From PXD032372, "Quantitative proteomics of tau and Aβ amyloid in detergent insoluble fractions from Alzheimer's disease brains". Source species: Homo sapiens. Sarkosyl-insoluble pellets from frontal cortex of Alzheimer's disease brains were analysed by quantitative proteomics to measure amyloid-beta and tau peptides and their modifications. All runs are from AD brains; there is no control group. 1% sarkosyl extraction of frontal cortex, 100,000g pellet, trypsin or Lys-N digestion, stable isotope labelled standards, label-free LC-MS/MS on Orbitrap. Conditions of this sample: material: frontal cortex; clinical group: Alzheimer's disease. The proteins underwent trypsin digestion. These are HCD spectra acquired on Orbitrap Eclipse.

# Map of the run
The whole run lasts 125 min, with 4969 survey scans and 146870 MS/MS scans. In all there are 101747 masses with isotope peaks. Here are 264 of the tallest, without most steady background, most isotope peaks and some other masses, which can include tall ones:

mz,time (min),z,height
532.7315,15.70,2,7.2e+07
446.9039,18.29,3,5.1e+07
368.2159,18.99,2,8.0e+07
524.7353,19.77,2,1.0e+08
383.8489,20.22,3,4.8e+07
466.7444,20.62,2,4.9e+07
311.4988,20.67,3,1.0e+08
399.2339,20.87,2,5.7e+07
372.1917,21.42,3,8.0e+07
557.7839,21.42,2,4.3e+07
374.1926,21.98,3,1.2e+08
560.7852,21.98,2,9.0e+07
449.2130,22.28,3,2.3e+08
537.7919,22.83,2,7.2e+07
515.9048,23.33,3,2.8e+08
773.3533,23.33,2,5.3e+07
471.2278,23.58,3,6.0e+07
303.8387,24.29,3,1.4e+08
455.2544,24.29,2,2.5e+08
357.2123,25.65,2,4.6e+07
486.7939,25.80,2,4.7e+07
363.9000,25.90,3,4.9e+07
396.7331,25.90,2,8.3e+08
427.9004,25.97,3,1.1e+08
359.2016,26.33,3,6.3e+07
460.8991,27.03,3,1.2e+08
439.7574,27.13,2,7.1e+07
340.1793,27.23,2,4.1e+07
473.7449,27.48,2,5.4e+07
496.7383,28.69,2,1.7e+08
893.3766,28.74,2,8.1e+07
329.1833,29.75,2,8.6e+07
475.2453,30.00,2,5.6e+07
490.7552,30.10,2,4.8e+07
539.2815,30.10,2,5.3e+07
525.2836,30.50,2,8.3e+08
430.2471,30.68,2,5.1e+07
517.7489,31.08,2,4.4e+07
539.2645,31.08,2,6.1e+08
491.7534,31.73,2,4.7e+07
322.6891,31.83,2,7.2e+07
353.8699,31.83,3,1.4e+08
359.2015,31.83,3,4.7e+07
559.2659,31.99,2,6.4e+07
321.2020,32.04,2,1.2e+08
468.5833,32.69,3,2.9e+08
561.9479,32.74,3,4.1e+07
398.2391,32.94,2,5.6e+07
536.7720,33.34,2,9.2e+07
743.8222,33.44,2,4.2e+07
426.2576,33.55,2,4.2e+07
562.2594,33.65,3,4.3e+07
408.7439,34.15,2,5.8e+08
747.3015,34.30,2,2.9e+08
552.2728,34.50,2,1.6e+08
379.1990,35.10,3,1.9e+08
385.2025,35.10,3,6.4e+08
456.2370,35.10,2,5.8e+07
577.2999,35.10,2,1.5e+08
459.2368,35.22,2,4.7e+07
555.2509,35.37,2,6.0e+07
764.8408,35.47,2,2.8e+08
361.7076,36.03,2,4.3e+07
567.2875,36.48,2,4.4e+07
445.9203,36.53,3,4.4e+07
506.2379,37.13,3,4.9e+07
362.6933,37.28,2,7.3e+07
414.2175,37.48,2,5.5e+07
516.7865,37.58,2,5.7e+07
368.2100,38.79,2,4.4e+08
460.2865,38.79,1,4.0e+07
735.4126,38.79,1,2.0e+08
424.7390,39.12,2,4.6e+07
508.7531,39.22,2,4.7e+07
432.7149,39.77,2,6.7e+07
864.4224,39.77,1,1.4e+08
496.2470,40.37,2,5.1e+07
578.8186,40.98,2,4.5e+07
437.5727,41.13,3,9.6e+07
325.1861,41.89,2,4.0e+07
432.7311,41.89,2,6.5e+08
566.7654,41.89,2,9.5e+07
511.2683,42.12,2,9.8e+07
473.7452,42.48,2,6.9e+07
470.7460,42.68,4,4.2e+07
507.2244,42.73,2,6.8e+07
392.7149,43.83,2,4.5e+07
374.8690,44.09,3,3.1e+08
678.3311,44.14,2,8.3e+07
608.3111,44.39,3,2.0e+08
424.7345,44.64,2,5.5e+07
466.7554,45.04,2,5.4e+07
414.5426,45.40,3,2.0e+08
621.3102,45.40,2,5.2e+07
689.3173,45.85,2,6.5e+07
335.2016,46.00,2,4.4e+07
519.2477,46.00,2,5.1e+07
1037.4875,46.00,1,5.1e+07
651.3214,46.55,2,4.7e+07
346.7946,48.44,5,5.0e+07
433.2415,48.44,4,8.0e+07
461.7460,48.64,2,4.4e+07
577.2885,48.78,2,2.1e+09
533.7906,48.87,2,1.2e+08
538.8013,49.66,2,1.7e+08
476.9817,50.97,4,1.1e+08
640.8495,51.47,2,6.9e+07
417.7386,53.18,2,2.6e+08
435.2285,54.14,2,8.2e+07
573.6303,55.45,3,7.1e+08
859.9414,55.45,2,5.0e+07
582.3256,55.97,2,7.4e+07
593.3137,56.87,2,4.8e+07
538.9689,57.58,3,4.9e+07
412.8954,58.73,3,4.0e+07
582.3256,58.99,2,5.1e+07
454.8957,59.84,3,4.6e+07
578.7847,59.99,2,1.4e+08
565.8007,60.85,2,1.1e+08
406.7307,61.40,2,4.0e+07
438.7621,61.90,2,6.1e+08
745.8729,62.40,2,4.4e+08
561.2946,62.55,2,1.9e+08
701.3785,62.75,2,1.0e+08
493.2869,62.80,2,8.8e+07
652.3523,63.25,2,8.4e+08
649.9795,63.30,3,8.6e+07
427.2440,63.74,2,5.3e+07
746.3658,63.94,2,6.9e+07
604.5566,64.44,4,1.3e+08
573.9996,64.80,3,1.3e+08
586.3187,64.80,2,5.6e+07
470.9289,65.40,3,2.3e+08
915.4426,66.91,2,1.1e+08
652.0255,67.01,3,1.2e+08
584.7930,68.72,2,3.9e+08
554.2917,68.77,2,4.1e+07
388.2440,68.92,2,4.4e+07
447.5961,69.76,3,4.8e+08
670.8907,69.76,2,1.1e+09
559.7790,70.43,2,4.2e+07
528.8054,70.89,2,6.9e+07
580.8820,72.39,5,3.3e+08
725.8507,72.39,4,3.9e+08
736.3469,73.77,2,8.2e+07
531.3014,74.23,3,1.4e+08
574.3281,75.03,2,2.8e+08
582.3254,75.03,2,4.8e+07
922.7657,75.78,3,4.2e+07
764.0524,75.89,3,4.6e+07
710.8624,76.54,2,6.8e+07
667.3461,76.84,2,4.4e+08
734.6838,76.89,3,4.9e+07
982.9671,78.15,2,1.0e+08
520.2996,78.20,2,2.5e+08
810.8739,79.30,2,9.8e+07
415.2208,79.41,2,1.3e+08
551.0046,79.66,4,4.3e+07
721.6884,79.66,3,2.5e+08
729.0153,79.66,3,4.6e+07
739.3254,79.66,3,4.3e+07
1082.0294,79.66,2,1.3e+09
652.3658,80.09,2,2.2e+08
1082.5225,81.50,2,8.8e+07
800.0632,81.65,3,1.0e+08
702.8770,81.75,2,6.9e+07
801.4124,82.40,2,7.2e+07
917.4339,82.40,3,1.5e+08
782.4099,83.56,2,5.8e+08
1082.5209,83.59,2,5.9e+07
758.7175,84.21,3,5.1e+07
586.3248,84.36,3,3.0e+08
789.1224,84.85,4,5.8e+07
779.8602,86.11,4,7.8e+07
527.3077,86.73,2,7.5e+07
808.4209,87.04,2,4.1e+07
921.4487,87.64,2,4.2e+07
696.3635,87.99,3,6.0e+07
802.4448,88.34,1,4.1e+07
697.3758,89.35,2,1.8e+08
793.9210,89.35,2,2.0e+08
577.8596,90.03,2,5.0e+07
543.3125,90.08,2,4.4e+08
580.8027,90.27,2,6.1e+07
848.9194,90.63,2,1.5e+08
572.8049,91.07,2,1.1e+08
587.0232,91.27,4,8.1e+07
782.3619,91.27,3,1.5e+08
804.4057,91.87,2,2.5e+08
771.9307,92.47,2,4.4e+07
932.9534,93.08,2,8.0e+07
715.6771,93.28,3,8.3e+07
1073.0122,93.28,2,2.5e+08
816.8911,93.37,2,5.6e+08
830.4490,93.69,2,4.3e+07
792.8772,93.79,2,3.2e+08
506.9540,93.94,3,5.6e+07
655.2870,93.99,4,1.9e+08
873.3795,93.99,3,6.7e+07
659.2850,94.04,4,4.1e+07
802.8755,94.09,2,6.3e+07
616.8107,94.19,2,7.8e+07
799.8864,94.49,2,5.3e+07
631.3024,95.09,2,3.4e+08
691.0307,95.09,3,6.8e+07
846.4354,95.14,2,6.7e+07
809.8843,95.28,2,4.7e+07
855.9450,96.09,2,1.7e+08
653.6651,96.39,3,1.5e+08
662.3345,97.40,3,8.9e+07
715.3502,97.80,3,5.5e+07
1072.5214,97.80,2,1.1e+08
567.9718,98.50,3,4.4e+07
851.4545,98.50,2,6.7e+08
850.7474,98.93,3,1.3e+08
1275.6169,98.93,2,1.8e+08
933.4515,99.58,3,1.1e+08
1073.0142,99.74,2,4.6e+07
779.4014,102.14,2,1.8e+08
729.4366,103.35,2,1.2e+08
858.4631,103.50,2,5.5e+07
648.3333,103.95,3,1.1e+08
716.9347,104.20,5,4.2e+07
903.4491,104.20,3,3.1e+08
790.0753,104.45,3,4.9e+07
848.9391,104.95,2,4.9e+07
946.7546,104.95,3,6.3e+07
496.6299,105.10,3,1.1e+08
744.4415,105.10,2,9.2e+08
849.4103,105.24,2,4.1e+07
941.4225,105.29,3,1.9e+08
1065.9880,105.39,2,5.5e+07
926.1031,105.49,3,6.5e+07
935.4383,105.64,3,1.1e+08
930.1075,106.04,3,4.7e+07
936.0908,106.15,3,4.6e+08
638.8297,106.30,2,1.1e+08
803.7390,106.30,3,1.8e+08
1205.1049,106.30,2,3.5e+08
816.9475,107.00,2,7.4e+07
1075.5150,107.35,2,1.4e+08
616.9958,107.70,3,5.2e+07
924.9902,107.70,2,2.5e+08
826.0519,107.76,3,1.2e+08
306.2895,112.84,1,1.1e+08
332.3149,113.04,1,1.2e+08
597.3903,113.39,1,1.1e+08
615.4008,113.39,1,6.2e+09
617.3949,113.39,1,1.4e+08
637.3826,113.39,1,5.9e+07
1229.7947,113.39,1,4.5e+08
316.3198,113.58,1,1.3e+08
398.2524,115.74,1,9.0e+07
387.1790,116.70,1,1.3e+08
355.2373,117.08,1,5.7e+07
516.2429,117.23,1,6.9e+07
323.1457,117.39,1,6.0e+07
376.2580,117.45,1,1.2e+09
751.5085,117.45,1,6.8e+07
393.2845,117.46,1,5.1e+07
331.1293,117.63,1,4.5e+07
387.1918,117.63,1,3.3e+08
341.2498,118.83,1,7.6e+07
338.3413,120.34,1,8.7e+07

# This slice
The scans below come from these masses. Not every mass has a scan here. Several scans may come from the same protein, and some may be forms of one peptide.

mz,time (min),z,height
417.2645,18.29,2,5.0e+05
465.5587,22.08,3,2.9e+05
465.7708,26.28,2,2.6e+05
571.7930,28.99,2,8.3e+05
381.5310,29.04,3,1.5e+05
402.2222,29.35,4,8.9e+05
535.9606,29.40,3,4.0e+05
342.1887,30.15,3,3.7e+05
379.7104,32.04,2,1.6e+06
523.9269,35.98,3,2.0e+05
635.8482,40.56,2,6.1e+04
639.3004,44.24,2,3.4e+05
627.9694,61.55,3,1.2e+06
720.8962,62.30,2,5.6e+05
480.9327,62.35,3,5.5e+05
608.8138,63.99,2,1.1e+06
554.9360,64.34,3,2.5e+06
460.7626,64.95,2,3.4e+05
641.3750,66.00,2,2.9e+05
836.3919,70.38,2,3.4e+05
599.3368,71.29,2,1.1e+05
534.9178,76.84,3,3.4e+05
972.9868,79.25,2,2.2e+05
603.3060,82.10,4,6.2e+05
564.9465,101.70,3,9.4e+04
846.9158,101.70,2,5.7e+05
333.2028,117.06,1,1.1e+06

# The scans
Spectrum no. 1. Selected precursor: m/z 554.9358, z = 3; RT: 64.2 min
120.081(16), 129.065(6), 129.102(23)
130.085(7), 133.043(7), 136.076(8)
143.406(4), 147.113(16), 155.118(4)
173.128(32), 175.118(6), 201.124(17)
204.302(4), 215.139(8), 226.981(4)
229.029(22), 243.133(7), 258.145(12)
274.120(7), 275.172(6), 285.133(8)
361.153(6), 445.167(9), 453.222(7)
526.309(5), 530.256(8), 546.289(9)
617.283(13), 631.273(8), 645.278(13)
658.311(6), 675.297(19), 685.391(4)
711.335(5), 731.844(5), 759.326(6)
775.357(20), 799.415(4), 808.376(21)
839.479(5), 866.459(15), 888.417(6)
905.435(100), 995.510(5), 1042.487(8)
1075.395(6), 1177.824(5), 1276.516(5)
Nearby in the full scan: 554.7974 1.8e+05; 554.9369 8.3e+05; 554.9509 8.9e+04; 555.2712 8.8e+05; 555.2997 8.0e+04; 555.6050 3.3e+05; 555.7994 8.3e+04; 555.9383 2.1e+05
First choice: LSLC(cam)FHPPGYSEQK, probability 99%
From: Guanine nucleotide-binding protein-like 1 (GNL1, P36915)
Explained peaks:
120.081(16) "immonium F", 129.065(6) "unassigned", 129.102(23) "y1-H2O"
130.085(7) "y1-NH3", 133.043(7) "immonium C(cam)", 136.076(8) "immonium Y"
143.406(4) "unassigned", 147.113(16) "y1", 155.118(4) "unassigned"
173.128(32) "a2", 175.118(6) "unassigned", 201.124(17) "b2"
204.302(4) "unassigned", 215.139(8) "unassigned", 226.981(4) "unassigned"
229.029(22) "unassigned", 243.133(7) "unassigned", 258.145(12) "y2-NH3"
274.120(7) "LC(cam) internal", 275.172(6) "y2", 285.133(8) "FH internal"
361.153(6) "SLC(cam) internal", 445.167(9) "C(cam)FH internal", 453.222(7) "y8^2"
526.309(5) "unassigned", 530.256(8) "unassigned", 546.289(9) "unassigned"
617.283(13) "unassigned", 631.273(8) "PPGYSE internal", 645.278(13) "unassigned"
658.311(6) "unassigned", 675.297(19) "y11^2", 685.391(4) "unassigned"
711.335(5) "y6", 731.844(5) "y12^2", 759.326(6) "unassigned"
775.357(20) "y13^2", 799.415(4) "unassigned", 808.376(21) "y7"
839.479(5) "unassigned", 866.459(15) "unassigned", 888.417(6) "y8-NH3"
905.435(100) "y8", 995.510(5) "unassigned", 1042.487(8) "y9"
1075.395(6) "unassigned", 1177.824(5) "unassigned", 1276.516(5) "unassigned"

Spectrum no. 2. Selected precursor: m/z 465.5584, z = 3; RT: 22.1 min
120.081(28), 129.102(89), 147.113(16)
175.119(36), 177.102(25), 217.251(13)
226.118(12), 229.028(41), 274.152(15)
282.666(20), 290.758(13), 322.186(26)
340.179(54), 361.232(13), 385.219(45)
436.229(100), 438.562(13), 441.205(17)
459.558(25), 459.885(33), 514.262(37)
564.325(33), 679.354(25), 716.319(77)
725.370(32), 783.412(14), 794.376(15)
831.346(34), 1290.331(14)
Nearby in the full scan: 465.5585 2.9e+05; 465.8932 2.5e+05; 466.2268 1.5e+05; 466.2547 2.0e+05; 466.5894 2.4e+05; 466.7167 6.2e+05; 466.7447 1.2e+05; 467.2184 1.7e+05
First choice: RLDESDDKNFR, probability 99%
From: Liprin-alpha-2 (PPFIA2, O75334)
Explained peaks:
120.081(28) "immonium F", 129.102(89) "unassigned", 147.113(16) "unassigned"
175.119(36) "y1", 177.102(25) "unassigned", 217.251(13) "unassigned"
226.118(12) "unassigned", 229.028(41) "unassigned", 274.152(15) "y4-NH3^2"
282.666(20) "y4^2", 290.758(13) "unassigned", 322.186(26) "y2"
340.179(54) "y5^2", 361.232(13) "unassigned", 385.219(45) "b3"
436.229(100) "y3", 438.562(13) "unassigned", 441.205(17) "y7^2"
459.558(25) "prec-H2O^3", 459.885(33) "prec-NH3^3", 514.262(37) "b4"
564.325(33) "y4", 679.354(25) "y5", 716.319(77) "b6"
725.370(32) "unassigned", 783.412(14) "unassigned", 794.376(15) "y6"
831.346(34) "b7", 1290.331(14) "unassigned"

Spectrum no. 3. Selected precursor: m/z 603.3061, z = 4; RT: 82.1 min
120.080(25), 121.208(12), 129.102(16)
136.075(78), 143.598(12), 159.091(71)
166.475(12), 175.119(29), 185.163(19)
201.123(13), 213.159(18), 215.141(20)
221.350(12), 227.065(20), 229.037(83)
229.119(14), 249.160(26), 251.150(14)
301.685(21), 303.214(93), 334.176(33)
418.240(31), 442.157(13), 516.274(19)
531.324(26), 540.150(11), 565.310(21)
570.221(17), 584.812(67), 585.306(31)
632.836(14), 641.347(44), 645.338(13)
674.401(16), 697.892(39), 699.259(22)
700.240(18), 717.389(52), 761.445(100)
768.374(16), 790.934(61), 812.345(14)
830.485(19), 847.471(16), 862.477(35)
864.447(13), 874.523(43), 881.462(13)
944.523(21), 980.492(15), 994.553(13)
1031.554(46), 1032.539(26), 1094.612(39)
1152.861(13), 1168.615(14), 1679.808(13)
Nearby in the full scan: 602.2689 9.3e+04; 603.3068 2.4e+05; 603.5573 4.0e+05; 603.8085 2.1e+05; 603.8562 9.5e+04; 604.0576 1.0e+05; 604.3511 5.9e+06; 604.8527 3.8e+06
First choice: QDNTEELWLLHSNIDAIDKR, probability 99%
From: Myotubularin-related protein 9 (MTMR9, Q96QG7)
Explained peaks:
120.080(25) "unassigned", 121.208(12) "unassigned", 129.102(16) "unassigned"
136.075(78) "unassigned", 143.598(12) "y2-NH3^2", 159.091(71) "immonium W"
166.475(12) "unassigned", 175.119(29) "y1", 185.163(19) "unassigned"
201.123(13) "ID-CO internal", 213.159(18) "unassigned", 215.141(20) "unassigned"
221.350(12) "unassigned", 227.065(20) "b2-NH3", 229.037(83) "unassigned"
229.119(14) "ID internal", 249.160(26) "unassigned", 251.150(14) "LH internal"
301.685(21) "y5^2", 303.214(93) "y2", 334.176(33) "unassigned"
418.240(31) "y3", 442.157(13) "b4-NH3", 516.274(19) "y9^2"
531.324(26) "y4", 540.150(11) "unassigned", 565.310(21) "y14^3"
570.221(17) "b5-H2O", 584.812(67) "y10^2", 585.306(31) "unassigned"
632.836(14) "y11-NH3^2", 641.347(44) "y11^2", 645.338(13) "unassigned"
674.401(16) "unassigned", 697.892(39) "y12^2", 699.259(22) "b6-H2O"
700.240(18) "b6-NH3", 717.389(52) "y6", 761.445(100) "unassigned"
768.374(16) "unassigned", 790.934(61) "y13^2", 812.345(14) "b7-H2O"
830.485(19) "y7", 847.471(16) "y14^2", 862.477(35) "unassigned"
864.447(13) "unassigned", 874.523(43) "unassigned", 881.462(13) "unassigned"
944.523(21) "y8", 980.492(15) "unassigned", 994.553(13) "unassigned"
1031.554(46) "y9", 1032.539(26) "unassigned", 1094.612(39) "unassigned"
1152.861(13) "unassigned", 1168.615(14) "y10", 1679.808(13) "unassigned"

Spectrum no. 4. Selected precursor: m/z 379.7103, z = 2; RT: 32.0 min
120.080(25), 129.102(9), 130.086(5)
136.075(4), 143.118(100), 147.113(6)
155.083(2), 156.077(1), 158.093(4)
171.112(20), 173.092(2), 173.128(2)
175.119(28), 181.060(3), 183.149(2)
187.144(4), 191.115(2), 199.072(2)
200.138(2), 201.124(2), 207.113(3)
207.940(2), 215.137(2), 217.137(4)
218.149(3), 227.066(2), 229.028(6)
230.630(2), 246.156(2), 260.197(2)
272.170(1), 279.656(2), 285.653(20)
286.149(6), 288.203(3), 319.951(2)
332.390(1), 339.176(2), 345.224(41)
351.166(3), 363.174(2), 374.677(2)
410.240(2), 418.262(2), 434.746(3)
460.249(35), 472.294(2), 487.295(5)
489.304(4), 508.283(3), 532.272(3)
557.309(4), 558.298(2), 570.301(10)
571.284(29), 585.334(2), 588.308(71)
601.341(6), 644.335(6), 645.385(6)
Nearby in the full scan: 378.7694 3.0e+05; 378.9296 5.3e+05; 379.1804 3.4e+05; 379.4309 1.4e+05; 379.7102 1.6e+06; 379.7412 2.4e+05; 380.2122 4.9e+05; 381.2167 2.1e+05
First choice: GLQDGLR, probability 95%
From: Guanine nucleotide-binding protein-like 1 (GNL1, P36915)
Explained peaks:
120.080(25) "unassigned", 129.102(9) "unassigned", 130.086(5) "unassigned"
136.075(4) "unassigned", 143.118(100) "a2", 147.113(6) "unassigned"
155.083(2) "unassigned", 156.077(1) "unassigned", 158.093(4) "y1-NH3"
171.112(20) "b2", 173.092(2) "unassigned", 173.128(2) "unassigned"
175.119(28) "y1", 181.060(3) "unassigned", 183.149(2) "unassigned"
187.144(4) "unassigned", 191.115(2) "unassigned", 199.072(2) "unassigned"
200.138(2) "unassigned", 201.124(2) "unassigned", 207.113(3) "unassigned"
207.940(2) "unassigned", 215.137(2) "unassigned", 217.137(4) "unassigned"
218.149(3) "unassigned", 227.066(2) "unassigned", 229.028(6) "unassigned"
230.630(2) "y4^2", 246.156(2) "unassigned", 260.197(2) "unassigned"
272.170(1) "unassigned", 279.656(2) "unassigned", 285.653(20) "y5-H2O^2"
286.149(6) "y5-NH3^2", 288.203(3) "y2", 319.951(2) "unassigned"
332.390(1) "unassigned", 339.176(2) "unassigned", 345.224(41) "y3"
351.166(3) "unassigned", 363.174(2) "unassigned", 374.677(2) "unassigned"
410.240(2) "unassigned", 418.262(2) "unassigned", 434.746(3) "unassigned"
460.249(35) "y4", 472.294(2) "unassigned", 487.295(5) "unassigned"
489.304(4) "unassigned", 508.283(3) "unassigned", 532.272(3) "unassigned"
557.309(4) "unassigned", 558.298(2) "unassigned", 570.301(10) "y5-H2O"
571.284(29) "y5-NH3", 585.334(2) "unassigned", 588.308(71) "y5"
601.341(6) "unassigned", 644.335(6) "unassigned", 645.385(6) "unassigned"

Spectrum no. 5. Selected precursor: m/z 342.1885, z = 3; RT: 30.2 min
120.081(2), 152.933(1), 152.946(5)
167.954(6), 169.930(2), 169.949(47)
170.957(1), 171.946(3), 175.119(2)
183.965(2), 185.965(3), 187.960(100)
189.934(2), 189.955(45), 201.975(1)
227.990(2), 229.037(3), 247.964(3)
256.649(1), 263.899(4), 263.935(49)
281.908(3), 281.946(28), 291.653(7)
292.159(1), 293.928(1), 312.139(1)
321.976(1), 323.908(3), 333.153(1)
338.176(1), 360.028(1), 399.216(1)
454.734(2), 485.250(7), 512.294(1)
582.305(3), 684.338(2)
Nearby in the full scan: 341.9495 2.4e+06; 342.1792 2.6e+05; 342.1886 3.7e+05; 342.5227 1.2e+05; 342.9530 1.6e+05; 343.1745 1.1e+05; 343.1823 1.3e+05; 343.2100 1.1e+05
First choice: VQIGDHSLR, probability 90%
From: Microtubule cross-linking factor 1 (MTCL1, Q9Y4B5)
Explained peaks:
120.081(2) "unassigned", 152.933(1) "unassigned", 152.946(5) "unassigned"
167.954(6) "unassigned", 169.930(2) "unassigned", 169.949(47) "unassigned"
170.957(1) "unassigned", 171.946(3) "unassigned", 175.119(2) "y1"
183.965(2) "unassigned", 185.965(3) "unassigned", 187.960(100) "unassigned"
189.934(2) "unassigned", 189.955(45) "unassigned", 201.975(1) "unassigned"
227.990(2) "unassigned", 229.037(3) "unassigned", 247.964(3) "unassigned"
256.649(1) "y4^2", 263.899(4) "unassigned", 263.935(49) "unassigned"
281.908(3) "unassigned", 281.946(28) "unassigned", 291.653(7) "unassigned"
292.159(1) "unassigned", 293.928(1) "unassigned", 312.139(1) "unassigned"
321.976(1) "unassigned", 323.908(3) "unassigned", 333.153(1) "unassigned"
338.176(1) "unassigned", 360.028(1) "unassigned", 399.216(1) "y7^2"
454.734(2) "y8-NH3^2", 485.250(7) "unassigned", 512.294(1) "y4"
582.305(3) "unassigned", 684.338(2) "y6"

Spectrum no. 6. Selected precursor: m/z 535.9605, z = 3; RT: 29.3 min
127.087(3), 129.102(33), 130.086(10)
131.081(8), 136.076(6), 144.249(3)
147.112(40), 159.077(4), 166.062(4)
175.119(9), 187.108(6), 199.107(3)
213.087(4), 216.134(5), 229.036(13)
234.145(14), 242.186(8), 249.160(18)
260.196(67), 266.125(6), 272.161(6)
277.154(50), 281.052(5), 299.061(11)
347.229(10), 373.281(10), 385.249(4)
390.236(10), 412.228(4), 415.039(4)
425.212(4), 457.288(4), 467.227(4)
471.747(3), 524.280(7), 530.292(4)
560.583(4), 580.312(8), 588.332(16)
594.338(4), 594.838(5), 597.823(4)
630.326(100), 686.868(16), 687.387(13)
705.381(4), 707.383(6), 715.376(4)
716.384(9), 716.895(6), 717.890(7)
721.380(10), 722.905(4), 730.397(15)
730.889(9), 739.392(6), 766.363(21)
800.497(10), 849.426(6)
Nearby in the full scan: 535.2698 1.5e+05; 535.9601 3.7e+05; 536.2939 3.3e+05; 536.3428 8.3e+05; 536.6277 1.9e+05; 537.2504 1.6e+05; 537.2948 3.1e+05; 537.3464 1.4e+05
First choice: GPTRPPRPSTPDLSK, probability 90%
From: WD repeat-containing protein 7 (WDR7, Q9Y4E6)
Explained peaks:
127.087(3) "a2", 129.102(33) "y1-H2O", 130.086(10) "y1-NH3"
131.081(8) "unassigned", 136.076(6) "unassigned", 144.249(3) "unassigned"
147.112(40) "y1", 159.077(4) "unassigned", 166.062(4) "unassigned"
175.119(9) "unassigned", 187.108(6) "unassigned", 199.107(3) "unassigned"
213.087(4) "unassigned", 216.134(5) "y2-H2O", 229.036(13) "unassigned"
234.145(14) "y2", 242.186(8) "unassigned", 249.160(18) "unassigned"
260.196(67) "unassigned", 266.125(6) "unassigned", 272.161(6) "unassigned"
277.154(50) "unassigned", 281.052(5) "unassigned", 299.061(11) "unassigned"
347.229(10) "y3", 373.281(10) "unassigned", 385.249(4) "unassigned"
390.236(10) "unassigned", 412.228(4) "b4", 415.039(4) "unassigned"
425.212(4) "unassigned", 457.288(4) "unassigned", 467.227(4) "unassigned"
471.747(3) "unassigned", 524.280(7) "b10^2", 530.292(4) "prec-NH3^3"
560.583(4) "unassigned", 580.312(8) "unassigned", 588.332(16) "b6-H2O"
594.338(4) "unassigned", 594.838(5) "unassigned", 597.823(4) "y11^2"
630.326(100) "b12^2", 686.868(16) "b13^2", 687.387(13) "unassigned"
705.381(4) "unassigned", 707.383(6) "unassigned", 715.376(4) "unassigned"
716.384(9) "unassigned", 716.895(6) "unassigned", 717.890(7) "y13-NH3^2"
721.380(10) "b14-H2O^2", 722.905(4) "unassigned", 730.397(15) "b14^2"
730.889(9) "unassigned", 739.392(6) "unassigned", 766.363(21) "unassigned"
800.497(10) "unassigned", 849.426(6) "unassigned"

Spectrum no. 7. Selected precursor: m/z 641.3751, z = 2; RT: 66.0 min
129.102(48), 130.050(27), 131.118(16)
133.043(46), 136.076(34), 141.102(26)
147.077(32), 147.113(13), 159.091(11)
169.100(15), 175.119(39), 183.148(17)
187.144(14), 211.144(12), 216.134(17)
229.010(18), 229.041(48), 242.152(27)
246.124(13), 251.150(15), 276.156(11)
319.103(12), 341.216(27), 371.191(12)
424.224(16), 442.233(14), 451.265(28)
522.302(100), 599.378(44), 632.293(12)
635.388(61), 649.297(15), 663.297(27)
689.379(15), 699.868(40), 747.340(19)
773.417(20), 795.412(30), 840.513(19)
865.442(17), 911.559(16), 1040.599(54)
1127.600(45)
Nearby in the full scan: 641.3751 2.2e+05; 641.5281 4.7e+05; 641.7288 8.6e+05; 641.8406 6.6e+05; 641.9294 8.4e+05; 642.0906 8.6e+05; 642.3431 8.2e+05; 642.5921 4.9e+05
First choice: LQEALQPILEK, probability 99%
From: Regulator of G-protein signaling 14 (RGS14, O43566)
Explained peaks:
129.102(48) "y1-H2O", 130.050(27) "unassigned", 131.118(16) "unassigned"
133.043(46) "unassigned", 136.076(34) "unassigned", 141.102(26) "unassigned"
147.077(32) "unassigned", 147.113(13) "y1", 159.091(11) "unassigned"
169.100(15) "unassigned", 175.119(39) "unassigned", 183.148(17) "unassigned"
187.144(14) "unassigned", 211.144(12) "unassigned", 216.134(17) "unassigned"
229.010(18) "unassigned", 229.041(48) "unassigned", 242.152(27) "b2"
246.124(13) "unassigned", 251.150(15) "unassigned", 276.156(11) "y2"
319.103(12) "unassigned", 341.216(27) "unassigned", 371.191(12) "b3"
424.224(16) "b4-H2O", 442.233(14) "b4", 451.265(28) "unassigned"
522.302(100) "unassigned", 599.378(44) "y5", 632.293(12) "unassigned"
635.388(61) "unassigned", 649.297(15) "unassigned", 663.297(27) "unassigned"
689.379(15) "unassigned", 699.868(40) "unassigned", 747.340(19) "unassigned"
773.417(20) "unassigned", 795.412(30) "unassigned", 840.513(19) "y7"
865.442(17) "unassigned", 911.559(16) "y8", 1040.599(54) "y9"
1127.600(45) "unassigned"

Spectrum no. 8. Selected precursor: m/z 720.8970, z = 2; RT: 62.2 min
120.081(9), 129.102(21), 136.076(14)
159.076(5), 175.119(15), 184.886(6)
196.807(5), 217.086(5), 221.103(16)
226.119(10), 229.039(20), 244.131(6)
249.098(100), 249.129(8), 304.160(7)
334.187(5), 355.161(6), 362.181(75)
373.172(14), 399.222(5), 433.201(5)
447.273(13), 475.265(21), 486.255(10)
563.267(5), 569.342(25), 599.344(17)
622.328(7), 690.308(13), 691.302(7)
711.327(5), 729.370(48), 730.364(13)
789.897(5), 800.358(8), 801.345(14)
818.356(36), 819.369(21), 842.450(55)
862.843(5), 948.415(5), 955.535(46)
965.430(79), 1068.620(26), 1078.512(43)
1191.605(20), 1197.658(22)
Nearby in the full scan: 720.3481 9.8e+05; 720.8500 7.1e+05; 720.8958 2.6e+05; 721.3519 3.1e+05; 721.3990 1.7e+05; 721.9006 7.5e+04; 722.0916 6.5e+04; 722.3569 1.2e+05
First choice: DKELLIC(cam)PPVTR, probability 99%
From: WD repeat-containing protein 7 (WDR7, Q9Y4E6)
Explained peaks:
120.081(9) "unassigned", 129.102(21) "unassigned", 136.076(14) "unassigned"
159.076(5) "unassigned", 175.119(15) "y1", 184.886(6) "unassigned"
196.807(5) "unassigned", 217.086(5) "unassigned", 221.103(16) "unassigned"
226.119(10) "b2-H2O", 229.039(20) "unassigned", 244.131(6) "b2"
249.098(100) "unassigned", 249.129(8) "unassigned", 304.160(7) "unassigned"
334.187(5) "unassigned", 355.161(6) "b3-H2O", 362.181(75) "unassigned"
373.172(14) "b3", 399.222(5) "unassigned", 433.201(5) "unassigned"
447.273(13) "unassigned", 475.265(21) "unassigned", 486.255(10) "b4"
563.267(5) "unassigned", 569.342(25) "y5", 599.344(17) "b5"
622.328(7) "unassigned", 690.308(13) "unassigned", 691.302(7) "unassigned"
711.327(5) "unassigned", 729.370(48) "y6", 730.364(13) "unassigned"
789.897(5) "unassigned", 800.358(8) "unassigned", 801.345(14) "unassigned"
818.356(36) "unassigned", 819.369(21) "unassigned", 842.450(55) "y7"
862.843(5) "unassigned", 948.415(5) "unassigned", 955.535(46) "y8"
965.430(79) "unassigned", 1068.620(26) "y9", 1078.512(43) "unassigned"
1191.605(20) "unassigned", 1197.658(22) "y10"

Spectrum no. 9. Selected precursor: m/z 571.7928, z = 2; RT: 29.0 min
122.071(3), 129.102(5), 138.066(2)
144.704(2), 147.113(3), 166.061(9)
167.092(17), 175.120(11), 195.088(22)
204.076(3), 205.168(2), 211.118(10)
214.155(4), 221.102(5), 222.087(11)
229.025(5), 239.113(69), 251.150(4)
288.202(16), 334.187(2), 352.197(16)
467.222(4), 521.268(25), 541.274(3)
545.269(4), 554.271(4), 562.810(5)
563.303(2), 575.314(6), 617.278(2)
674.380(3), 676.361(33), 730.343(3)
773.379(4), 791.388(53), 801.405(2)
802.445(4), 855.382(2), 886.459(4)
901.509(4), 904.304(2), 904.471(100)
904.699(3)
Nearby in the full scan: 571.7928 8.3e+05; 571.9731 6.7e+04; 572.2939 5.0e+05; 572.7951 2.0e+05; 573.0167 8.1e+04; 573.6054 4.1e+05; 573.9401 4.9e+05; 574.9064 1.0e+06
First choice: THLDTSAELR, probability 99%
From: Liprin-alpha-2 (PPFIA2, O75334)
Explained peaks:
122.071(3) "unassigned", 129.102(5) "unassigned", 138.066(2) "unassigned"
144.704(2) "unassigned", 147.113(3) "unassigned", 166.061(9) "unassigned"
167.092(17) "unassigned", 175.120(11) "y1", 195.088(22) "unassigned"
204.076(3) "unassigned", 205.168(2) "unassigned", 211.118(10) "a2"
214.155(4) "unassigned", 221.102(5) "b2-H2O", 222.087(11) "unassigned"
229.025(5) "unassigned", 239.113(69) "b2", 251.150(4) "HL internal"
288.202(16) "y2", 334.187(2) "b3-H2O", 352.197(16) "b3"
467.222(4) "b4", 521.268(25) "y9^2", 541.274(3) "unassigned"
545.269(4) "unassigned", 554.271(4) "unassigned", 562.810(5) "unassigned"
563.303(2) "unassigned", 575.314(6) "y5", 617.278(2) "unassigned"
674.380(3) "unassigned", 676.361(33) "y6", 730.343(3) "unassigned"
773.379(4) "y7-H2O", 791.388(53) "y7", 801.405(2) "unassigned"
802.445(4) "unassigned", 855.382(2) "b8", 886.459(4) "y8-H2O"
901.509(4) "unassigned", 904.304(2) "unassigned", 904.471(100) "y8"
904.699(3) "unassigned"

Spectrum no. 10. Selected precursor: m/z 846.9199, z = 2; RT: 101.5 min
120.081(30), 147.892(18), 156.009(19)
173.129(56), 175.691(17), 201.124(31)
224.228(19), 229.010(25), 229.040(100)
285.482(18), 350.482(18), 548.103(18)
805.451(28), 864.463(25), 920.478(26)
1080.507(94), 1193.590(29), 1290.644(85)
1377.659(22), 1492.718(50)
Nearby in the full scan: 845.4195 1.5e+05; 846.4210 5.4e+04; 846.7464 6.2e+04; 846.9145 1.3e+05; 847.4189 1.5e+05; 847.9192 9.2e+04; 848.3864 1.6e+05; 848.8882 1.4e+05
First choice: TVDSPIC(cam)DFLELQR, probability 90%
From: Cell cycle and apoptosis regulator protein 2 (CCAR2, Q8N163)
Explained peaks:
120.081(30) "immonium F", 147.892(18) "unassigned", 156.009(19) "unassigned"
173.129(56) "a2", 175.691(17) "unassigned", 201.124(31) "b2"
224.228(19) "unassigned", 229.010(25) "unassigned", 229.040(100) "unassigned"
285.482(18) "unassigned", 350.482(18) "unassigned", 548.103(18) "unassigned"
805.451(28) "y6", 864.463(25) "unassigned", 920.478(26) "y7"
1080.507(94) "y8", 1193.590(29) "y9", 1290.644(85) "y10"
1377.659(22) "unassigned", 1492.718(50) "unassigned"

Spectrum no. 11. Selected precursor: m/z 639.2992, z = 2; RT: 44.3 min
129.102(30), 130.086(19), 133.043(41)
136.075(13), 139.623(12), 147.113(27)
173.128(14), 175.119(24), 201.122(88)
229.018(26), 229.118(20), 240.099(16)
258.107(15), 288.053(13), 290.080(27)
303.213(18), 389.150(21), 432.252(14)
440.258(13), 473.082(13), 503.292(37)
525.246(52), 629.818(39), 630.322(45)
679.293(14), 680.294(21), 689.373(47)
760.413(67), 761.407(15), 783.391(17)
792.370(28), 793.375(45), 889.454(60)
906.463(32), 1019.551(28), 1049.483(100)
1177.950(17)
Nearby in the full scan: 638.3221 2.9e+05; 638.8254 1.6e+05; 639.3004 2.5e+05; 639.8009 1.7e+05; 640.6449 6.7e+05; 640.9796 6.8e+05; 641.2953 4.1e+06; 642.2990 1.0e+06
First choice: DIC(cam)EAWAEKR, probability 99%
From: Guanine nucleotide-binding protein-like 1 (GNL1, P36915)
Explained peaks:
129.102(30) "unassigned", 130.086(19) "unassigned", 133.043(41) "immonium C(cam)"
136.075(13) "unassigned", 139.623(12) "unassigned", 147.113(27) "unassigned"
173.128(14) "unassigned", 175.119(24) "y1", 201.122(88) "a2"
229.018(26) "unassigned", 229.118(20) "b2", 240.099(16) "unassigned"
258.107(15) "unassigned", 288.053(13) "unassigned", 290.080(27) "C(cam)E internal"
303.213(18) "y2", 389.150(21) "b3", 432.252(14) "y3"
440.258(13) "unassigned", 473.082(13) "unassigned", 503.292(37) "y4"
525.246(52) "y8^2", 629.818(39) "unassigned", 630.322(45) "unassigned"
679.293(14) "unassigned", 680.294(21) "unassigned", 689.373(47) "y5"
760.413(67) "y6", 761.407(15) "unassigned", 783.391(17) "unassigned"
792.370(28) "unassigned", 793.375(45) "unassigned", 889.454(60) "y7"
906.463(32) "unassigned", 1019.551(28) "unassigned", 1049.483(100) "y8"
1177.950(17) "unassigned"

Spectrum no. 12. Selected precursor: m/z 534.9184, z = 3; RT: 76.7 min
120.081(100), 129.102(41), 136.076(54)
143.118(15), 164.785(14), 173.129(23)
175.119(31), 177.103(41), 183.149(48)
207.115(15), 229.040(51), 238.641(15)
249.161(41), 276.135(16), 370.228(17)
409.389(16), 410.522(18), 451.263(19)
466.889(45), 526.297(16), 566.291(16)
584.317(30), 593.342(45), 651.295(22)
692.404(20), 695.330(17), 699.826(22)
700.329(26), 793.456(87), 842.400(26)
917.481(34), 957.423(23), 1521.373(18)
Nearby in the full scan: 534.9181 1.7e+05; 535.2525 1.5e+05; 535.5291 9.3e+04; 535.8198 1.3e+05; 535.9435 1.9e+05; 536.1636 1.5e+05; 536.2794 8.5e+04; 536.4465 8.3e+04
First choice: GFPSEKDFEDYIR, probability 99%
From: Phospholipid-transporting ATPase ABCA3 (ABCA3, Q99758)
Explained peaks:
120.081(100) "immonium F", 129.102(41) "unassigned", 136.076(54) "immonium Y"
143.118(15) "unassigned", 164.785(14) "unassigned", 173.129(23) "unassigned"
175.119(31) "y1", 177.103(41) "a2", 183.149(48) "unassigned"
207.115(15) "unassigned", 229.040(51) "unassigned", 238.641(15) "unassigned"
249.161(41) "unassigned", 276.135(16) "unassigned", 370.228(17) "unassigned"
409.389(16) "unassigned", 410.522(18) "unassigned", 451.263(19) "y3"
466.889(45) "y11^3", 526.297(16) "unassigned", 566.291(16) "y4"
584.317(30) "unassigned", 593.342(45) "unassigned", 651.295(22) "y10^2"
692.404(20) "unassigned", 695.330(17) "y5", 699.826(22) "y11^2"
700.329(26) "y11^2 iso1", 793.456(87) "unassigned", 842.400(26) "y6"
917.481(34) "unassigned", 957.423(23) "y7", 1521.373(18) "unassigned"

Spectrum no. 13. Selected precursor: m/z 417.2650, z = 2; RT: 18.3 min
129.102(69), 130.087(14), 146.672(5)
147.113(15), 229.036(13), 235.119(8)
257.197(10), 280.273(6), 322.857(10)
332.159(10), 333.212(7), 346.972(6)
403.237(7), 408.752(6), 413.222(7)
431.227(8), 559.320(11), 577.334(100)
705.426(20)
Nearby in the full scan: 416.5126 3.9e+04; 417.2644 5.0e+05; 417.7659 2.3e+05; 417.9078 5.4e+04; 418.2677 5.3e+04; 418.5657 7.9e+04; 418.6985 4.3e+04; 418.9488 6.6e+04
First choice: KKPFSVK, probability 95%
From: Guanine nucleotide-binding protein-like 1 (GNL1, P36915)
Explained peaks:
129.102(69) "y1-H2O", 130.087(14) "y1-NH3", 146.672(5) "unassigned"
147.113(15) "y1", 229.036(13) "unassigned", 235.119(8) "unassigned"
257.197(10) "b2", 280.273(6) "unassigned", 322.857(10) "unassigned"
332.159(10) "PFS internal", 333.212(7) "y3", 346.972(6) "unassigned"
403.237(7) "unassigned", 408.752(6) "prec-NH3^2", 413.222(7) "unassigned"
431.227(8) "PFSV internal", 559.320(11) "y5-H2O", 577.334(100) "y5"
705.426(20) "y6"

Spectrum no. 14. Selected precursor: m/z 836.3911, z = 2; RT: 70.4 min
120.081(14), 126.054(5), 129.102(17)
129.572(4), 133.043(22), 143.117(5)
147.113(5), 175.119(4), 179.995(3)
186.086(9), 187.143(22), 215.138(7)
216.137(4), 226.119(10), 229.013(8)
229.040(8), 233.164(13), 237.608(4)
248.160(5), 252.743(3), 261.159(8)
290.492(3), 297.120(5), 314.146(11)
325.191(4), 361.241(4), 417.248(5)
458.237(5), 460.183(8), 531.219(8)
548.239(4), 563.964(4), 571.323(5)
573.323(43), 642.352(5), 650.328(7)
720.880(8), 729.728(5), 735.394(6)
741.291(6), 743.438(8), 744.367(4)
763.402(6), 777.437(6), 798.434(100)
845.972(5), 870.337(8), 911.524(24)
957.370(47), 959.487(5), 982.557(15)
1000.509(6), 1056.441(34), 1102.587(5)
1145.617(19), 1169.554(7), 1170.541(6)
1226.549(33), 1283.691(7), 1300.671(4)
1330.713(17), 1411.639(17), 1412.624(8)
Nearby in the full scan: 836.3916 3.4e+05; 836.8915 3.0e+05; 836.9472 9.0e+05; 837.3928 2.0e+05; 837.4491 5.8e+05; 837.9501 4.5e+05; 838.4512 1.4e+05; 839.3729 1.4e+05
First choice: LFGQGLVSEC(cam)NYER, probability 99%
From: Cholesterol 24-hydroxylase (CYP46A1, Q9Y6A2)
Explained peaks:
120.081(14) "immonium F", 126.054(5) "unassigned", 129.102(17) "unassigned"
129.572(4) "unassigned", 133.043(22) "immonium C(cam)", 143.117(5) "unassigned"
147.113(5) "unassigned", 175.119(4) "y1", 179.995(3) "unassigned"
186.086(9) "unassigned", 187.143(22) "unassigned", 215.138(7) "unassigned"
216.137(4) "unassigned", 226.119(10) "unassigned", 229.013(8) "unassigned"
229.040(8) "unassigned", 233.164(13) "a2", 237.608(4) "unassigned"
248.160(5) "unassigned", 252.743(3) "unassigned", 261.159(8) "b2"
290.492(3) "unassigned", 297.120(5) "unassigned", 314.146(11) "unassigned"
325.191(4) "unassigned", 361.241(4) "unassigned", 417.248(5) "unassigned"
458.237(5) "unassigned", 460.183(8) "unassigned", 531.219(8) "unassigned"
548.239(4) "unassigned", 563.964(4) "unassigned", 571.323(5) "unassigned"
573.323(43) "unassigned", 642.352(5) "unassigned", 650.328(7) "unassigned"
720.880(8) "unassigned", 729.728(5) "unassigned", 735.394(6) "unassigned"
741.291(6) "y5", 743.438(8) "unassigned", 744.367(4) "unassigned"
763.402(6) "unassigned", 777.437(6) "unassigned", 798.434(100) "unassigned"
845.972(5) "unassigned", 870.337(8) "y6", 911.524(24) "unassigned"
957.370(47) "y7", 959.487(5) "unassigned", 982.557(15) "unassigned"
1000.509(6) "unassigned", 1056.441(34) "y8", 1102.587(5) "unassigned"
1145.617(19) "unassigned", 1169.554(7) "unassigned", 1170.541(6) "unassigned"
1226.549(33) "y10", 1283.691(7) "unassigned", 1300.671(4) "unassigned"
1330.713(17) "unassigned", 1411.639(17) "y12", 1412.624(8) "unassigned"

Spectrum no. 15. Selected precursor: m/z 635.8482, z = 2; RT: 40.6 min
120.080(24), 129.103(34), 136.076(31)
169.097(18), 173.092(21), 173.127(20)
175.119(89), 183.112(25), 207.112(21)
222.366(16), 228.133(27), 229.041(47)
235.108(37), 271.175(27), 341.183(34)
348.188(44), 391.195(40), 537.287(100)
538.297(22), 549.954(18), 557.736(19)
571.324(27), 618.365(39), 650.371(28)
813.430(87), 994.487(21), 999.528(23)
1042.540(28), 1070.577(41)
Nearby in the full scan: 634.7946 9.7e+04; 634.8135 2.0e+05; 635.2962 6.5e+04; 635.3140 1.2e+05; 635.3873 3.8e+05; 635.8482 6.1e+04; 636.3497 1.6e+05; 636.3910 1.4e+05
First choice: VTASVYIPAHGR, probability 99%
From: WD repeat-containing protein 7 (WDR7, Q9Y4E6)
Explained peaks:
120.080(24) "unassigned", 129.103(34) "unassigned", 136.076(31) "immonium Y"
169.097(18) "PA internal", 173.092(21) "TA internal", 173.127(20) "a2"
175.119(89) "y1", 183.112(25) "b2-H2O", 207.112(21) "unassigned"
222.366(16) "unassigned", 228.133(27) "unassigned", 229.041(47) "unassigned"
235.108(37) "unassigned", 271.175(27) "unassigned", 341.183(34) "b4-H2O"
348.188(44) "unassigned", 391.195(40) "unassigned", 537.287(100) "y5"
538.297(22) "unassigned", 549.954(18) "unassigned", 557.736(19) "unassigned"
571.324(27) "unassigned", 618.365(39) "unassigned", 650.371(28) "y6"
813.430(87) "y7", 994.487(21) "unassigned", 999.528(23) "y9"
1042.540(28) "unassigned", 1070.577(41) "y10"

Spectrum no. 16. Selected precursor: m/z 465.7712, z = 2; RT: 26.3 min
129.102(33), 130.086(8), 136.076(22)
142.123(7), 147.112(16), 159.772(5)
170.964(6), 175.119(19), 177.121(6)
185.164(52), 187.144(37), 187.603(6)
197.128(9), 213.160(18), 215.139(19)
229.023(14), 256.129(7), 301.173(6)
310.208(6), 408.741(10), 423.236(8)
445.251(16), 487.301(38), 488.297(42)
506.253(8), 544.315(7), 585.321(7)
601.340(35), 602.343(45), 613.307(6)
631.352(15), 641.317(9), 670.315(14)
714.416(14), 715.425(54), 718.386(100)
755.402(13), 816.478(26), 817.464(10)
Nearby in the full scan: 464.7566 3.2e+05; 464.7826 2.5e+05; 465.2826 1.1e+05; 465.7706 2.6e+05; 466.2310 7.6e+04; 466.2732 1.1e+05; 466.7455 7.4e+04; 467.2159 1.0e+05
First choice: LVSSVAAQR, probability 99%
From: Regulator of G-protein signaling 14 (RGS14, O43566)
Explained peaks:
129.102(33) "unassigned", 130.086(8) "unassigned", 136.076(22) "unassigned"
142.123(7) "unassigned", 147.112(16) "unassigned", 159.772(5) "unassigned"
170.964(6) "unassigned", 175.119(19) "y1", 177.121(6) "unassigned"
185.164(52) "a2", 187.144(37) "unassigned", 187.603(6) "unassigned"
197.128(9) "unassigned", 213.160(18) "b2", 215.139(19) "unassigned"
229.023(14) "unassigned", 256.129(7) "unassigned", 301.173(6) "unassigned"
310.208(6) "unassigned", 408.741(10) "unassigned", 423.236(8) "unassigned"
445.251(16) "y4", 487.301(38) "unassigned", 488.297(42) "unassigned"
506.253(8) "unassigned", 544.315(7) "y5", 585.321(7) "unassigned"
601.340(35) "unassigned", 602.343(45) "unassigned", 613.307(6) "unassigned"
631.352(15) "y6", 641.317(9) "unassigned", 670.315(14) "unassigned"
714.416(14) "unassigned", 715.425(54) "unassigned", 718.386(100) "y7"
755.402(13) "unassigned", 816.478(26) "unassigned", 817.464(10) "unassigned"

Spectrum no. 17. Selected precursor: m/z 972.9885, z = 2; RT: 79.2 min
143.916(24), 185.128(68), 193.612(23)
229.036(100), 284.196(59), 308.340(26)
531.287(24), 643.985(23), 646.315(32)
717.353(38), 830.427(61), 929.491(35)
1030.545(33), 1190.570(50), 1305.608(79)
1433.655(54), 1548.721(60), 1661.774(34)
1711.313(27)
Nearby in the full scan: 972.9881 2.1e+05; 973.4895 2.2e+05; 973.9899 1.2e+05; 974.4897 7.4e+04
First choice: ALVLDQDC(cam)TVLADQEVR, probability 99%
From: Regulator of G-protein signaling 14 (RGS14, O43566)
Explained peaks:
143.916(24) "unassigned", 185.128(68) "b2", 193.612(23) "unassigned"
229.036(100) "unassigned", 284.196(59) "b3", 308.340(26) "unassigned"
531.287(24) "y4", 643.985(23) "unassigned", 646.315(32) "y5"
717.353(38) "y6", 830.427(61) "y7", 929.491(35) "y8"
1030.545(33) "y9", 1190.570(50) "y10", 1305.608(79) "y11"
1433.655(54) "y12", 1548.721(60) "y13", 1661.774(34) "y14"
1711.313(27) "unassigned"

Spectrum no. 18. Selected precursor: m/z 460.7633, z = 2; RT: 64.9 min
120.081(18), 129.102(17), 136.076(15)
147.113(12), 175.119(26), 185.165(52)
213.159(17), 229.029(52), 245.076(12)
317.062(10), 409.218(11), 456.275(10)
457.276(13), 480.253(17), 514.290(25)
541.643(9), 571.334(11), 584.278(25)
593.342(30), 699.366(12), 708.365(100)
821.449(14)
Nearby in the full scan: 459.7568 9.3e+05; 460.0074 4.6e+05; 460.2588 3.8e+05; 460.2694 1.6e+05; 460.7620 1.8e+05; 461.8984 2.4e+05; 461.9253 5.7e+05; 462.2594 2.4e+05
First choice: VIDLAFSR, probability 99%
From: Cholesterol 24-hydroxylase (CYP46A1, Q9Y6A2)
Explained peaks:
120.081(18) "immonium F", 129.102(17) "unassigned", 136.076(15) "unassigned"
147.113(12) "unassigned", 175.119(26) "y1", 185.165(52) "a2"
213.159(17) "b2", 229.029(52) "unassigned", 245.076(12) "unassigned"
317.062(10) "unassigned", 409.218(11) "y3", 456.275(10) "unassigned"
457.276(13) "unassigned", 480.253(17) "y4", 514.290(25) "unassigned"
541.643(9) "unassigned", 571.334(11) "unassigned", 584.278(25) "unassigned"
593.342(30) "y5", 699.366(12) "unassigned", 708.365(100) "y6"
821.449(14) "y7"

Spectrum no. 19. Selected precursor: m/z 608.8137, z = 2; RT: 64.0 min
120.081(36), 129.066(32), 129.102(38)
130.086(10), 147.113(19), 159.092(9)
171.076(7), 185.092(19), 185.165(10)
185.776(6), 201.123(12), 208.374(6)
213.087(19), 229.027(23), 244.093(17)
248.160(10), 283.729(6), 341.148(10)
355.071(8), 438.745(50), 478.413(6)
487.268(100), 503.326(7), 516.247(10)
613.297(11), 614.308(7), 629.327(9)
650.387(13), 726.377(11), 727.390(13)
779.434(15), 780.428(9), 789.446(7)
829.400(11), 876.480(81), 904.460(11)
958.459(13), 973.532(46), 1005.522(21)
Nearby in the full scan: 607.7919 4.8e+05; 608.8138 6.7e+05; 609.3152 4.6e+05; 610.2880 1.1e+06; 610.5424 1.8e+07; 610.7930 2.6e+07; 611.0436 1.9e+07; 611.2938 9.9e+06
First choice: GADPPEFAALTK, probability 99%
From: Liprin-alpha-2 (PPFIA2, O75334)
Explained peaks:
120.081(36) "immonium F", 129.066(32) "b2", 129.102(38) "y1-H2O"
130.086(10) "y1-NH3", 147.113(19) "y1", 159.092(9) "unassigned"
171.076(7) "unassigned", 185.092(19) "DP-CO internal", 185.165(10) "unassigned"
185.776(6) "unassigned", 201.123(12) "unassigned", 208.374(6) "unassigned"
213.087(19) "DP internal", 229.027(23) "unassigned", 244.093(17) "b3"
248.160(10) "y2", 283.729(6) "unassigned", 341.148(10) "b4"
355.071(8) "unassigned", 438.745(50) "y8^2", 478.413(6) "unassigned"
487.268(100) "y9^2", 503.326(7) "y5", 516.247(10) "PEFAA internal"
613.297(11) "PPEFAA internal", 614.308(7) "unassigned", 629.327(9) "PEFAAL internal"
650.387(13) "y6", 726.377(11) "unassigned", 727.390(13) "unassigned"
779.434(15) "y7", 780.428(9) "unassigned", 789.446(7) "unassigned"
829.400(11) "unassigned", 876.480(81) "y8", 904.460(11) "unassigned"
958.459(13) "unassigned", 973.532(46) "y9", 1005.522(21) "unassigned"

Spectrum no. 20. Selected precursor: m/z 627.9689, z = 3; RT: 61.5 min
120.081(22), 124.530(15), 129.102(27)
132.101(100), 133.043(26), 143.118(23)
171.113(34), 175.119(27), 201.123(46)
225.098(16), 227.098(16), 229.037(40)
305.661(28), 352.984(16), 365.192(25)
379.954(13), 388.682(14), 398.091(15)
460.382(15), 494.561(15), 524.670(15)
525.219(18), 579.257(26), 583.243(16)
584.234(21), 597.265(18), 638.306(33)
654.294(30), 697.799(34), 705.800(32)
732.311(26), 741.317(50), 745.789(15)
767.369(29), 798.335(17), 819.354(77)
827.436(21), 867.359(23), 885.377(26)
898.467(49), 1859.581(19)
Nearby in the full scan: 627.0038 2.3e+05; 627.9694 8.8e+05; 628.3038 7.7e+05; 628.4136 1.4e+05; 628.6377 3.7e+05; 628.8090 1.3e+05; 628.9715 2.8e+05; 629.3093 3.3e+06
First choice: VQHC(cam)IC(cam)SVASDHSVGLL, probability 99%
From: WD repeat-containing protein 7 (WDR7, Q9Y4E6)
Explained peaks:
120.081(22) "unassigned", 124.530(15) "unassigned", 129.102(27) "unassigned"
132.101(100) "y1", 133.043(26) "immonium C(cam)", 143.118(23) "VA-CO internal"
171.113(34) "VA internal", 175.119(27) "unassigned", 201.123(46) "unassigned"
225.098(16) "HS internal", 227.098(16) "unassigned", 229.037(40) "unassigned"
305.661(28) "unassigned", 352.984(16) "unassigned", 365.192(25) "b3"
379.954(13) "unassigned", 388.682(14) "unassigned", 398.091(15) "unassigned"
460.382(15) "unassigned", 494.561(15) "unassigned", 524.670(15) "unassigned"
525.219(18) "b4", 579.257(26) "unassigned", 583.243(16) "unassigned"
584.234(21) "unassigned", 597.265(18) "unassigned", 638.306(33) "b5"
654.294(30) "unassigned", 697.799(34) "b12^2", 705.800(32) "unassigned"
732.311(26) "b13-H2O^2", 741.317(50) "b13^2", 745.789(15) "unassigned"
767.369(29) "unassigned", 798.335(17) "b6", 819.354(77) "b15^2"
827.436(21) "y8", 867.359(23) "b7-H2O", 885.377(26) "b7"
898.467(49) "y9", 1859.581(19) "unassigned"

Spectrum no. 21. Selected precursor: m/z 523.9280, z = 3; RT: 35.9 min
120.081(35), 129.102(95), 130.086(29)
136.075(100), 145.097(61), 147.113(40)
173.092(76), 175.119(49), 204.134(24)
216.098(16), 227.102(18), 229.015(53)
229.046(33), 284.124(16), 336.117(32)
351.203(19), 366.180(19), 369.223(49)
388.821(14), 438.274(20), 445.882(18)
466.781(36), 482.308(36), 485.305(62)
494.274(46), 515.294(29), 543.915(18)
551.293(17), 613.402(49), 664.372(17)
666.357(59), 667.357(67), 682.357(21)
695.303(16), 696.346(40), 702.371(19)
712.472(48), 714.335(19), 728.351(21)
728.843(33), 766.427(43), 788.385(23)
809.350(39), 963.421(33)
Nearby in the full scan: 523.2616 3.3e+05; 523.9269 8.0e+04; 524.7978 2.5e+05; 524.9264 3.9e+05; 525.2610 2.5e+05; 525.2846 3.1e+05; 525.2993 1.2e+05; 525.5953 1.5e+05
First choice: KDHLIGPNDNDFGK, probability 99%
From: Zinc finger CCCH domain-containing protein 7A (ZC3H7A, Q8IWR0)
Explained peaks:
120.081(35) "immonium F", 129.102(95) "y1-H2O", 130.086(29) "y1-NH3"
136.075(100) "unassigned", 145.097(61) "unassigned", 147.113(40) "y1"
173.092(76) "unassigned", 175.119(49) "unassigned", 204.134(24) "y2"
216.098(16) "unassigned", 227.102(18) "b2-NH3", 229.015(53) "unassigned"
229.046(33) "unassigned", 284.124(16) "unassigned", 336.117(32) "unassigned"
351.203(19) "y3", 366.180(19) "unassigned", 369.223(49) "unassigned"
388.821(14) "unassigned", 438.274(20) "unassigned", 445.882(18) "unassigned"
466.781(36) "unassigned", 482.308(36) "unassigned", 485.305(62) "unassigned"
494.274(46) "b4", 515.294(29) "unassigned", 543.915(18) "unassigned"
551.293(17) "unassigned", 613.402(49) "unassigned", 664.372(17) "b6"
666.357(59) "unassigned", 667.357(67) "unassigned", 682.357(21) "unassigned"
695.303(16) "y6", 696.346(40) "unassigned", 702.371(19) "unassigned"
712.472(48) "unassigned", 714.335(19) "unassigned", 728.351(21) "unassigned"
728.843(33) "unassigned", 766.427(43) "unassigned", 788.385(23) "unassigned"
809.350(39) "y7", 963.421(33) "y9"

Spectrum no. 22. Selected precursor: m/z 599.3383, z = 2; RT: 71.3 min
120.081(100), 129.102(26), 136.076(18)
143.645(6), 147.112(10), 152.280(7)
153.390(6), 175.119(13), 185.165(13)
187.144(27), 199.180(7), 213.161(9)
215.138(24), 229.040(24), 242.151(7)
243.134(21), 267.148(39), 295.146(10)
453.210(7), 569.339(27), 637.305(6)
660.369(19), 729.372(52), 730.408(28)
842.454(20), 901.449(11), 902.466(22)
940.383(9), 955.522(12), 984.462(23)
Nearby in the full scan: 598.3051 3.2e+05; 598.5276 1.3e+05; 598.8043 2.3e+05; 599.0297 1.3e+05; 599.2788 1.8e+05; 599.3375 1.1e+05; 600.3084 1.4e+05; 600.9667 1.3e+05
Relative to scan 8, the neutral mass is about 243.12 Da lighter. Recurring here: scan 8's y1, y5, y6 and y7. Shifted by that mass: scan 8's b4 to 243.134 (b2 here).
First choice: ELLIC(cam)PPVTR, probability 99%
From: WD repeat-containing protein 7 (WDR7, Q9Y4E6)
Explained peaks:
120.081(100) "unassigned", 129.102(26) "unassigned", 136.076(18) "unassigned"
143.645(6) "unassigned", 147.112(10) "unassigned", 152.280(7) "unassigned"
153.390(6) "unassigned", 175.119(13) "y1", 185.165(13) "unassigned"
187.144(27) "unassigned", 199.180(7) "unassigned", 213.161(9) "unassigned"
215.138(24) "a2", 229.040(24) "unassigned", 242.151(7) "unassigned"
243.134(21) "b2", 267.148(39) "unassigned", 295.146(10) "unassigned"
453.210(7) "unassigned", 569.339(27) "y5", 637.305(6) "unassigned"
660.369(19) "unassigned", 729.372(52) "y6", 730.408(28) "unassigned"
842.454(20) "y7", 901.449(11) "unassigned", 902.466(22) "unassigned"
940.383(9) "unassigned", 955.522(12) "unassigned", 984.462(23) "unassigned"

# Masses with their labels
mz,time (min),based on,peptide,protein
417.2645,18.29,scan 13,KKPFSVK,GNL1
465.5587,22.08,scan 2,RLDESDDKNFR,PPFIA2
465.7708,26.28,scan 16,LVSSVAAQR,RGS14
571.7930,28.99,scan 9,THLDTSAELR,PPFIA2
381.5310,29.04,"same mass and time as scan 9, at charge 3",THLDTSAELR,PPFIA2
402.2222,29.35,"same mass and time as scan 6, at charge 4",GPTRPPRPSTPDLSK,WDR7
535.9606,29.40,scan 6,GPTRPPRPSTPDLSK,WDR7
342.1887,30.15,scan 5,VQIGDHSLR,MTCL1
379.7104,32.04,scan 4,GLQDGLR,GNL1
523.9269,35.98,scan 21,KDHLIGPNDNDFGK,ZC3H7A
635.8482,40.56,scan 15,VTASVYIPAHGR,WDR7
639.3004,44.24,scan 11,DIC(cam)EAWAEKR,GNL1
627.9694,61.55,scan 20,VQHC(cam)IC(cam)SVASDHSVGLL,WDR7
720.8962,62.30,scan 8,DKELLIC(cam)PPVTR,WDR7
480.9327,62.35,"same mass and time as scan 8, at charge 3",DKELLIC(cam)PPVTR,WDR7
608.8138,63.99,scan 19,GADPPEFAALTK,PPFIA2
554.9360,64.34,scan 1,LSLC(cam)FHPPGYSEQK,GNL1
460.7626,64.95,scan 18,VIDLAFSR,CYP46A1
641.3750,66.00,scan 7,LQEALQPILEK,RGS14
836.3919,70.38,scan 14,LFGQGLVSEC(cam)NYER,CYP46A1
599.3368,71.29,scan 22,ELLIC(cam)PPVTR,WDR7
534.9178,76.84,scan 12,GFPSEKDFEDYIR,ABCA3
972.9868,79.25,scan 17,ALVLDQDC(cam)TVLADQEVR,RGS14
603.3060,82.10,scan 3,QDNTEELWLLHSNIDAIDKR,MTMR9
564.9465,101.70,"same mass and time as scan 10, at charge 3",TVDSPIC(cam)DFLELQR,CCAR2
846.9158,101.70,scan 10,TVDSPIC(cam)DFLELQR,CCAR2
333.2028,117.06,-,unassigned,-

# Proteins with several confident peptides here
- Scans 1, 4, 11 and 13: 4 peptides of Guanine nucleotide-binding protein-like 1 (GNL1, P36915). These scans cover residues 4-10, 25-31, 477-486 and 514-527 of its 607 residues.
- Scans 2, 9 and 19: 3 peptides of Liprin-alpha-2 (PPFIA2, O75334). These scans cover residues 97-108, 547-556 and 1182-1192 of its 1257 residues.
- Scans 6, 8, 15, 20 and 22: 5 peptides of WD repeat-containing protein 7 (WDR7, Q9Y4E6). These scans cover residues 320-331, 409-420, 529-545 and 917-931 of its 1490 residues.
- Scans 7, 16 and 17: 3 peptides of Regulator of G-protein signaling 14 (RGS14, O43566). These scans cover residues 352-368, 396-406 and 430-438 of its 566 residues.
- Scans 14 and 18: 2 peptides of Cholesterol 24-hydroxylase (CYP46A1, Q9Y6A2). These scans cover residues 120-133 and 140-147 of its 500 residues.